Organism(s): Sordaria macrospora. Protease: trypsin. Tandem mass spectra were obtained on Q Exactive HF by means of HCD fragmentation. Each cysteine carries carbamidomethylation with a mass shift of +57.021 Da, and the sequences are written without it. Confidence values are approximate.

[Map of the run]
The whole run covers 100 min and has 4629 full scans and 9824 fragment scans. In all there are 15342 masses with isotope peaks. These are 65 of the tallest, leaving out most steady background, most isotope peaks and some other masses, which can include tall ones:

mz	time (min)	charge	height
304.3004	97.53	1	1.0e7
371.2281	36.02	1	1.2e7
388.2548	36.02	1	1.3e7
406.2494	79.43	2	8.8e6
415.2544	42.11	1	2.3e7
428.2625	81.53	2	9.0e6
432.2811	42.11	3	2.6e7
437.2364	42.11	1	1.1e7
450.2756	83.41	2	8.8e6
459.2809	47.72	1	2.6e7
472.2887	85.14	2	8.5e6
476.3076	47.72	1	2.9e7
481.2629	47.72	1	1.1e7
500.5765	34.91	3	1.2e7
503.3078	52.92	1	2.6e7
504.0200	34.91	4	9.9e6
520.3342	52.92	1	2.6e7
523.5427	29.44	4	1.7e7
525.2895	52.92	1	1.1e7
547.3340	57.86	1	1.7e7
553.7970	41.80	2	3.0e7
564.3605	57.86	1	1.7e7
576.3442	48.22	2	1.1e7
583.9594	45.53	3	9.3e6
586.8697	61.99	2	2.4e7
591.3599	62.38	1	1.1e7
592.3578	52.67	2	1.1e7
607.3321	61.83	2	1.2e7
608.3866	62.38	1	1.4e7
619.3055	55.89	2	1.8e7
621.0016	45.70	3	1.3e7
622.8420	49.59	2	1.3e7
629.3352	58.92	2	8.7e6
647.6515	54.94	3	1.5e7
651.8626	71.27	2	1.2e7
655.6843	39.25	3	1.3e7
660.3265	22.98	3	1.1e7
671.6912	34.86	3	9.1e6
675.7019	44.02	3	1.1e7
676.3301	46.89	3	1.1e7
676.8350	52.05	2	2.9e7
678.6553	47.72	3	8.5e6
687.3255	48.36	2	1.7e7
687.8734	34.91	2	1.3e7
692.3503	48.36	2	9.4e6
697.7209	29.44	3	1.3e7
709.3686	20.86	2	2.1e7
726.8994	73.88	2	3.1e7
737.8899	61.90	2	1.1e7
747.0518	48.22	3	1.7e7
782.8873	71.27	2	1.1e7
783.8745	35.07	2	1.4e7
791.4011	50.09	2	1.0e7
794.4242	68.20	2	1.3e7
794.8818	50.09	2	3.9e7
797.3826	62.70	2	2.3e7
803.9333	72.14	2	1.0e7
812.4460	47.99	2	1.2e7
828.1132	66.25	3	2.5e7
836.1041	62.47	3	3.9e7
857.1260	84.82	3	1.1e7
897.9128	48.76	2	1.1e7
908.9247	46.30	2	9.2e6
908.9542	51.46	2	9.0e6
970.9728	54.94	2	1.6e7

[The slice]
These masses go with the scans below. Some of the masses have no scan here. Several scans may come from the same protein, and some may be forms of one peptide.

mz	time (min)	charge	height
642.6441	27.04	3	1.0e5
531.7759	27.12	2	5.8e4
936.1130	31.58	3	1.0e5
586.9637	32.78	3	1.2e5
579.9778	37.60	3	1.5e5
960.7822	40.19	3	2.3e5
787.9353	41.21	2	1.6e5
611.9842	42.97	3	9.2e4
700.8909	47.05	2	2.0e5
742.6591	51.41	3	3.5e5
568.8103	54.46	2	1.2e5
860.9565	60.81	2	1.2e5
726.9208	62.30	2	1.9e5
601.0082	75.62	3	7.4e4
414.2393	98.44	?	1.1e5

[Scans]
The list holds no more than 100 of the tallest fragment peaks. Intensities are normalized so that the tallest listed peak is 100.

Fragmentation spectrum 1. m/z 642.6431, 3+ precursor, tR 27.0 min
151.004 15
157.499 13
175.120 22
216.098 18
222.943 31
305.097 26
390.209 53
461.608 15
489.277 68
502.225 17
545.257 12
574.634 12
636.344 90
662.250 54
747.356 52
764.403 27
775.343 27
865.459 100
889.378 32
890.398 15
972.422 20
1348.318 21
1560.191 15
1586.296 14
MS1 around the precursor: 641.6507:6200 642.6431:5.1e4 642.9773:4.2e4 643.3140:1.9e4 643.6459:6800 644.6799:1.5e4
Putative IDs:
  SREECINTATQFVSQR, 99%
From: Tr-type G domain-containing protein (SMACR_07872, A0A8S8ZCQ3)
Peak assignments: 175.12 = y1, 216.10 = int(NT), 390.21 = y3, 489.28 = y4, 502.23 = b4, 636.34 = y5, 662.25 = b5, 764.40 = y6, 775.34 = b6, 865.46 = y7, 889.38 = b7, 972.42 = b8-H2O

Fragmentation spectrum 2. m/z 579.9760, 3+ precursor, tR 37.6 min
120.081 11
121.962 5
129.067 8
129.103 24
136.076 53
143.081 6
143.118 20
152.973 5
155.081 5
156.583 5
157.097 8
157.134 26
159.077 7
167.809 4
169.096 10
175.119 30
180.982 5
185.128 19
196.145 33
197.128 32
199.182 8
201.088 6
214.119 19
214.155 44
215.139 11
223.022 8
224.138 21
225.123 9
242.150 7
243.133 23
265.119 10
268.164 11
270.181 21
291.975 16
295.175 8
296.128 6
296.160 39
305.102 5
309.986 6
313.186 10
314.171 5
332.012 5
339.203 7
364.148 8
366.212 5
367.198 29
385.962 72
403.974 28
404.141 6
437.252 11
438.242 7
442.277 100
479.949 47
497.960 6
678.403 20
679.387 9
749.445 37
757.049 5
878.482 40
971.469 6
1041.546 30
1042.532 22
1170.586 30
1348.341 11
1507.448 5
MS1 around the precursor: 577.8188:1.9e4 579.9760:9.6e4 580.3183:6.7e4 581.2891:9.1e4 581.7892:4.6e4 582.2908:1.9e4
Putative IDs:
  QLAAAIEYEAVHPAVR, 90%
From: Chromosome disjunction protein 3 (SMACR_02796, A0A8S9A0Y7)
Peak assignments: 136.08 = imm. Y, 143.08 = int(AA), 157.13 = int(LA-CO), 169.10 = int(PA), 175.12 = y1, 185.13 = int(LA), 201.09 = int(EA), 214.12 = int(AAA), 214.16 = a2, 215.14 = int(IE-CO), 224.14 = b2-H2O, 225.12 = b2-NH3, 242.15 = b2, 243.13 = int(IE), 268.16 = int(PAV), 295.18 = b3-H2O, 296.16 = b3-NH3, 313.19 = b3, 314.17 = int(AIE), 364.15 = int(YEA), 366.21 = b4-H2O, 367.20 = b4-NH3, 437.25 = b5-H2O, 442.28 = y4, 678.40 = y6, 749.45 = y7, 878.48 = y8, 1041.55 = y9, 1170.59 = y10

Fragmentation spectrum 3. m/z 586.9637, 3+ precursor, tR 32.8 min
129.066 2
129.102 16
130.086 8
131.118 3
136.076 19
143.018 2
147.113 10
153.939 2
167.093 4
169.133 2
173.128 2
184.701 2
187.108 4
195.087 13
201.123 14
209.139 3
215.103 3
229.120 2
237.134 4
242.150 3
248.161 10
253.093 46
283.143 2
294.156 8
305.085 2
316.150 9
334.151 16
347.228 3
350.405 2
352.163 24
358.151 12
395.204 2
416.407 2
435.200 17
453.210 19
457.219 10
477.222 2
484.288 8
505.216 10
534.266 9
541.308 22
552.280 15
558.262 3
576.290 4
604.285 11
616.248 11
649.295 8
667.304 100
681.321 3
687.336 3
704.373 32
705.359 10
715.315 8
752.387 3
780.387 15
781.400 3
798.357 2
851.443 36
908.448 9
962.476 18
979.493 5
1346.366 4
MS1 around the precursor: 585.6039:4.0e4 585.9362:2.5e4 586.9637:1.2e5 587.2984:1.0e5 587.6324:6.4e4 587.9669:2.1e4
Putative IDs:
  HDVTVDIQFYGHVTK, 90%
From: Alpha-1,4 glucan phosphorylase (SMACR_09126, A0A8S8ZGG3)
Peak assignments: 129.10 = y1-H2O, 130.09 = y1-NH3, 136.08 = imm. Y, 147.11 = y1, 167.09 = int(GH-CO), 173.13 = int(VT-CO), 187.11 = int(DV-CO), 195.09 = int(GH), 201.12 = int(VT), 209.14 = int(HV-CO), 215.10 = int(DV), 229.12 = int(DI), 237.13 = int(HV), 242.15 = int(IQ), 248.16 = y2, 253.09 = b2, 294.16 = int(GHV), 316.15 = int(DVT), 347.23 = y3, 352.16 = b3, 358.15 = int(YGH), 395.20 = int(GHVT), 435.20 = b4-H2O, 453.21 = b4, 457.22 = int(YGHV), 484.29 = y4, 505.22 = int(FYGH), 534.27 = b5-H2O, 541.31 = y5, 552.28 = b5, 649.30 = b6-H2O, 667.30 = b6, 704.37 = y6, 780.39 = b7, 851.44 = y7, 908.45 = b8, 962.48 = y8-NH3, 979.49 = y8

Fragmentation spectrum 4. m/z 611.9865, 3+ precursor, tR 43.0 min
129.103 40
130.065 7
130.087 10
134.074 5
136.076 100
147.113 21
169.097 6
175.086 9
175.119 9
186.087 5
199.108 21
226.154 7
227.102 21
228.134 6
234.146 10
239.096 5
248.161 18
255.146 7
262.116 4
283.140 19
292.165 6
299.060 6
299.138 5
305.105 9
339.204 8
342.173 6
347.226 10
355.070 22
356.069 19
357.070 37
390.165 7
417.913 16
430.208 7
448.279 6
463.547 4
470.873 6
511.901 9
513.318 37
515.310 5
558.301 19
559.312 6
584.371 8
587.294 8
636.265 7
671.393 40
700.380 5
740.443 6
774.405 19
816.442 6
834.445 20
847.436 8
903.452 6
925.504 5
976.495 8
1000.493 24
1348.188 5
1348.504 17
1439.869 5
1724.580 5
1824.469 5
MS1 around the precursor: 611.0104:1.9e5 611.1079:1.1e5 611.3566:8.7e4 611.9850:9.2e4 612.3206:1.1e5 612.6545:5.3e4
Putative IDs:
  KPGQFLYPEYYTLSK, 99%
From: Chromosome disjunction protein 3 (SMACR_02796, A0A8S9A0Y7)
Peak assignments: 129.10 = y1-H2O, 130.09 = y1-NH3, 136.08 = imm. Y, 147.11 = y1, 226.15 = b2, 234.15 = y2, 283.14 = int(PGQ), 347.23 = y3, 390.17 = int(YPE), 430.21 = int(PGQF), 448.28 = y4, 558.30 = b5, 671.39 = b6, 774.41 = y6, 816.44 = b7-H2O, 834.45 = b7, 903.45 = y7, 1000.49 = y8

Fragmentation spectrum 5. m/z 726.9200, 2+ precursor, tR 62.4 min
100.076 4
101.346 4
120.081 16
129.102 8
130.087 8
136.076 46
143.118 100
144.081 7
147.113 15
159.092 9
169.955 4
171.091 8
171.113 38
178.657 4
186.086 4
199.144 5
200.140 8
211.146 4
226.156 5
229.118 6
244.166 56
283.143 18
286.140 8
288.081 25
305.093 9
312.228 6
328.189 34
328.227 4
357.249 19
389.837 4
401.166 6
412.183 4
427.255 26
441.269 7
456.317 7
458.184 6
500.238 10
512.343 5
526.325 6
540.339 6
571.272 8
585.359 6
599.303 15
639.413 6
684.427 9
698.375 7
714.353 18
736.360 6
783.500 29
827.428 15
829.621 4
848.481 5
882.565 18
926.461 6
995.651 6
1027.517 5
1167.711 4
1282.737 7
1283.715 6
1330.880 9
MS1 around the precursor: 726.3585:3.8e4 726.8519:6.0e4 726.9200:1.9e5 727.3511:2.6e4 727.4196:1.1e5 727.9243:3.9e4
Putative IDs:
  AVDGDLVVVEVLPK, 99%
From: Chromosome disjunction protein 3 (SMACR_02796, A0A8S9A0Y7)
Peak assignments: 129.10 = y1-H2O, 130.09 = y1-NH3, 143.12 = a2, 147.11 = y1, 171.11 = b2, 199.14 = int(VV), 211.15 = int(LP), 226.16 = y2-H2O, 229.12 = int(DL), 244.17 = y2, 286.14 = b3, 288.08 = int(DGD), 312.23 = int(LVV), 328.19 = int(DLV), 357.25 = y3, 401.17 = int(DGDL), 427.26 = int(DLVV), 441.27 = int(VEVL), 456.32 = y4, 458.18 = b5, 571.27 = b6, 585.36 = y5, 684.43 = y6, 783.50 = y7, 882.57 = y8, 995.65 = y9, 1282.74 = y12

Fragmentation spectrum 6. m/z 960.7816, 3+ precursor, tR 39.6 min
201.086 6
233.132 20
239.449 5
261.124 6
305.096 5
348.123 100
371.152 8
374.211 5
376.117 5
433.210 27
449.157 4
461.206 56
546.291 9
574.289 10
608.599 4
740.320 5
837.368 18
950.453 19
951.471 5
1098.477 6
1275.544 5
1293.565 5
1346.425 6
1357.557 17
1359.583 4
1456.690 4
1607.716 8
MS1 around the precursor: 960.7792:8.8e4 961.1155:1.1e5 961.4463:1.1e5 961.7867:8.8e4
Putative IDs:
  AEM(+15.99)IIPASDISEHISTAGTEASGTSNM(+15.99)K, 90%
From: Alpha-1,4 glucan phosphorylase (SMACR_09126, A0A8S8ZGG3)
Peak assignments: 201.09 = b2, 233.13 = int(M(+15.99)I-CO), 261.12 = int(M(+15.99)I), 348.12 = b3, 371.15 = int(PASD), 374.21 = int(M(+15.99)II), 433.21 = a4, 461.21 = b4, 546.29 = a5, 574.29 = b5, 740.32 = y7, 1098.48 = y11, 1607.72 = y16

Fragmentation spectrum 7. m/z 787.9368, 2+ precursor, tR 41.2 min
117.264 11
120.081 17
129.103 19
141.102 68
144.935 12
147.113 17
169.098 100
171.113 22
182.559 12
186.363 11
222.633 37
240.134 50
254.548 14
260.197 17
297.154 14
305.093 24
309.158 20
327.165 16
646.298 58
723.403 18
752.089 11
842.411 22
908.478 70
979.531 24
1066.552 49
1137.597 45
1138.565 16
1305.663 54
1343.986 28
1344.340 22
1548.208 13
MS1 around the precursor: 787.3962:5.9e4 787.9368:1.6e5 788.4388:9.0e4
Putative IDs:
  IGVPAASAGQSASFALK, 99%
From: Tr-type G domain-containing protein (SMACR_07872, A0A8S8ZCQ3)
Peak assignments: 120.08 = imm. F, 129.10 = y1-H2O, 147.11 = y1, 171.11 = b2, 240.13 = int(PAA), 260.20 = y2, 327.17 = int(PAAS), 723.40 = y7, 908.48 = y9, 979.53 = y10, 1066.55 = y11, 1137.60 = y12

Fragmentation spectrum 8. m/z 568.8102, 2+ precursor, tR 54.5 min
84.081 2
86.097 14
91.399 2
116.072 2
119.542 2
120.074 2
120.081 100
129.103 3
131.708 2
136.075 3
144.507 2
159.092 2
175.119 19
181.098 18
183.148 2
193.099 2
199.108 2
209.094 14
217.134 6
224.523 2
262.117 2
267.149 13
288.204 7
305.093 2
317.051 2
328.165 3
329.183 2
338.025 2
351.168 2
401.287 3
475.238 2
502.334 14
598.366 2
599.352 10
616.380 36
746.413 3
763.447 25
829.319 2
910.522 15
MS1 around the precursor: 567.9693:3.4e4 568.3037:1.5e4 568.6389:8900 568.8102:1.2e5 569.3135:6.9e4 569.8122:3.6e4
Putative IDs:
  EPFFNTLIR, 99%
From: Chromosome disjunction protein 3 (SMACR_02796, A0A8S9A0Y7)
Peak assignments: 86.10 = imm. L/I, 120.08 = imm. F, 175.12 = y1, 199.11 = a2, 209.09 = b2-H2O, 262.12 = int(FN), 288.20 = y2, 329.18 = int(NTL), 401.29 = y3, 502.33 = y4, 598.37 = y5-H2O, 599.35 = y5-NH3, 616.38 = y5, 746.41 = y6-NH3, 763.45 = y6, 910.52 = y7

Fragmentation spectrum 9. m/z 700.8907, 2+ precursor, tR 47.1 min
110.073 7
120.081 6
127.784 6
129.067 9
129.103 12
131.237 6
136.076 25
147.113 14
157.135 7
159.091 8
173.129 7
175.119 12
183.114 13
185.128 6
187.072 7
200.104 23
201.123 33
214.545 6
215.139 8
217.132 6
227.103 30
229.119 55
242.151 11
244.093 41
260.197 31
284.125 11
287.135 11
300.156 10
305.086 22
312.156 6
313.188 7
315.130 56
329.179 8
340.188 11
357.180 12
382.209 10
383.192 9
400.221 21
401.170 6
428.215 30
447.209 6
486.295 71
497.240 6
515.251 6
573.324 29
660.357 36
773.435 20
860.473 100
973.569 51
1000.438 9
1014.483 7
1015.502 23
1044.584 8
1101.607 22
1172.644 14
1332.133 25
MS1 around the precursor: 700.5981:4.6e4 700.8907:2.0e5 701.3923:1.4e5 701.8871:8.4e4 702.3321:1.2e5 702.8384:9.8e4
Putative IDs:
  LDAGALSLSSPEIK, 99%
From: Chromosome disjunction protein 3 (SMACR_02796, A0A8S9A0Y7)
Peak assignments: 129.07 = int(AG), 129.10 = y1-H2O, 147.11 = y1, 157.14 = int(AL-CO), 185.13 = int(AL), 187.07 = int(DA), 200.10 = int(AGA), 201.12 = a2, 227.10 = int(PE), 229.12 = b2, 242.15 = int(GAL), 244.09 = int(DAG), 260.20 = y2, 300.16 = b3, 313.19 = int(AGAL), 315.13 = int(DAGA), 329.18 = a4, 340.19 = int(PEI), 357.18 = b4, 400.22 = a5, 401.17 = int(SSPE), 428.22 = b5, 486.30 = y4, 573.32 = y5, 660.36 = y6, 773.44 = y7, 860.47 = y8, 973.57 = y9, 1044.58 = y10, 1101.61 = y11, 1172.64 = y12

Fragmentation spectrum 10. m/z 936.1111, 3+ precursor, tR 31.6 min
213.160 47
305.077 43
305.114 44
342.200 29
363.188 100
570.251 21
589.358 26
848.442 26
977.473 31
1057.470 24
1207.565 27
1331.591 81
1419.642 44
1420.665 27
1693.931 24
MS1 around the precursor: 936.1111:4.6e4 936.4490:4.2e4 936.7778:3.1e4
Putative IDs:
  VIEEETVTKNENPDTEEGSDLISEK picked at isotope +1, 60%
  VIEEETVTKN(+0.98)ENPDTEEGSDLISEK, 15%
  VIEEETVTKNEN(+0.98)PDTEEGSDLISEK, 15%
From: Chromosome disjunction protein 3 (SMACR_02796, A0A8S9A0Y7)
Peak assignments, assuming the first: 213.16 = b2, 342.20 = b3, 363.19 = y3, 589.36 = y5, 848.44 = y8, 977.47 = y9, 1207.57 = y11, 1419.64 = y13

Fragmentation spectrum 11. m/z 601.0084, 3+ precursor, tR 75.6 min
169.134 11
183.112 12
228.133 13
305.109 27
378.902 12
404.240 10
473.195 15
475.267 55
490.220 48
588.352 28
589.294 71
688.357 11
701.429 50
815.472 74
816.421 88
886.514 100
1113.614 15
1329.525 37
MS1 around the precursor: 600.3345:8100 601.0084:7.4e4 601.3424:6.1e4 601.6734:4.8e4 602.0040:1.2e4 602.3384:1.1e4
Putative IDs:
  (-17.03)-QIIHLINAVGAVVNNDK, 99%
From: Alpha-1,4 glucan phosphorylase (SMACR_09126, A0A8S8ZGG3)
Peak assignments: 228.13 = int(IN), 473.20 = y4-NH3, 475.27 = b4, 490.22 = y4, 588.35 = b5, 589.29 = y5, 688.36 = y6, 701.43 = b6, 815.47 = b7, 816.42 = y8, 886.51 = b8

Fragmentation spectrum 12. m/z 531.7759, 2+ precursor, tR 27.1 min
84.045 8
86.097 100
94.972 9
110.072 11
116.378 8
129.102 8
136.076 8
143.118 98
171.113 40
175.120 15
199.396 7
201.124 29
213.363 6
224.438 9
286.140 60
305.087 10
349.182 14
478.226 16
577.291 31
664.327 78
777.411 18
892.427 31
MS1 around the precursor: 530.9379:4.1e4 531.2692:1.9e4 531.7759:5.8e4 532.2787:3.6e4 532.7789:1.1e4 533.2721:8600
Putative IDs:
  GLDLSVESSR, 99%
From: Chromosome disjunction protein 3 (SMACR_02796, A0A8S9A0Y7)
Peak assignments: 84.05 = imm. E-H2O, 86.10 = imm. L/I, 143.12 = a2, 171.11 = b2, 175.12 = y1, 201.12 = int(LS), 286.14 = b3, 349.18 = y3, 478.23 = y4, 577.29 = y5, 664.33 = y6, 777.41 = y7

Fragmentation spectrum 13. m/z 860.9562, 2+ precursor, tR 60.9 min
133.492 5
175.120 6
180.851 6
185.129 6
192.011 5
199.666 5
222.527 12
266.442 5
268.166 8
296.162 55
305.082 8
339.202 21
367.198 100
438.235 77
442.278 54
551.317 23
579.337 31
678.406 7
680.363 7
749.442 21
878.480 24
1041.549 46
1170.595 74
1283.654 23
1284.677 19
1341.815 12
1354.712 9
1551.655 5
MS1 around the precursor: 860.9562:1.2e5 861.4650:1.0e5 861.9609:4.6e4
Against scan 2, the neutral mass is about 17.01 Da lighter. The peaks in common include that scan's y1, y4, y6, y7, y8, y9 and y10.
Putative IDs:
  (-17.03)-QLAAAIEYEAVHPAVR, 99%
From: Chromosome disjunction protein 3 (SMACR_02796, A0A8S9A0Y7)
Peak assignments: 175.12 = y1, 185.13 = int(LA), 268.17 = a3, 296.16 = b3, 339.20 = a4, 367.20 = b4, 438.24 = b5, 442.28 = y4, 551.32 = b6, 579.34 = y5, 678.41 = y6, 680.36 = b7, 749.44 = y7, 878.48 = y8, 1041.55 = y9, 1170.60 = y10, 1354.71 = y12

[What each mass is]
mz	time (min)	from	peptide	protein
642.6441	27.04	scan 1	SREECINTATQFVSQR	Tr-type G domain-containing protein (A0A8S8ZCQ3)
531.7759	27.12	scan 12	GLDLSVESSR	Chromosome disjunction protein 3 (A0A8S9A0Y7)
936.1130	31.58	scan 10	VIEEETVTKNENPDTEEGSDLISEK picked at isotope +1 (uncertain)	Chromosome disjunction protein 3 (A0A8S9A0Y7)
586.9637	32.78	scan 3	HDVTVDIQFYGHVTK	Alpha-1,4 glucan phosphorylase (A0A8S8ZGG3)
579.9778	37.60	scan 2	QLAAAIEYEAVHPAVR	Chromosome disjunction protein 3 (A0A8S9A0Y7)
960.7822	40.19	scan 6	AEM(+15.99)IIPASDISEHISTAGTEASGTSNM(+15.99)K	Alpha-1,4 glucan phosphorylase (A0A8S8ZGG3)
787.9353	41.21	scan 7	IGVPAASAGQSASFALK	Tr-type G domain-containing protein (A0A8S8ZCQ3)
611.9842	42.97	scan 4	KPGQFLYPEYYTLSK	Chromosome disjunction protein 3 (A0A8S9A0Y7)
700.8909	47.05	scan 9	LDAGALSLSSPEIK	Chromosome disjunction protein 3 (A0A8S9A0Y7)
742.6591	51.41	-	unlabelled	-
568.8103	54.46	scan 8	EPFFNTLIR	Chromosome disjunction protein 3 (A0A8S9A0Y7)
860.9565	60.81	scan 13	(-17.03)-QLAAAIEYEAVHPAVR	Chromosome disjunction protein 3 (A0A8S9A0Y7)
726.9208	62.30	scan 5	AVDGDLVVVEVLPK	Chromosome disjunction protein 3 (A0A8S9A0Y7)
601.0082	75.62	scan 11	(-17.03)-QIIHLINAVGAVVNNDK	Alpha-1,4 glucan phosphorylase (A0A8S8ZGG3)
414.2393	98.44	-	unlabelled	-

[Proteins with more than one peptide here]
- Scans 1 and 7: 2 peptides of Tr-type G domain-containing protein (SMACR_07872, A0A8S8ZCQ3). These scans cover residues 388-403 and 495-511 of its 654 residues.
- Scans 2, 4, 5, 8, 9, 10, 12 and 13: 7 peptides of Chromosome disjunction protein 3 (SMACR_02796, A0A8S9A0Y7). These scans cover residues 245-259, 306-319, 329-353, 672-685, 758-767, 781-789 and 840-855 of its 984 residues.
- Scans 3, 6 and 11: 3 peptides of Alpha-1,4 glucan phosphorylase (SMACR_09126, A0A8S8ZGG3). These scans cover residues 246-260, 673-689 and 708-735 of its 887 residues.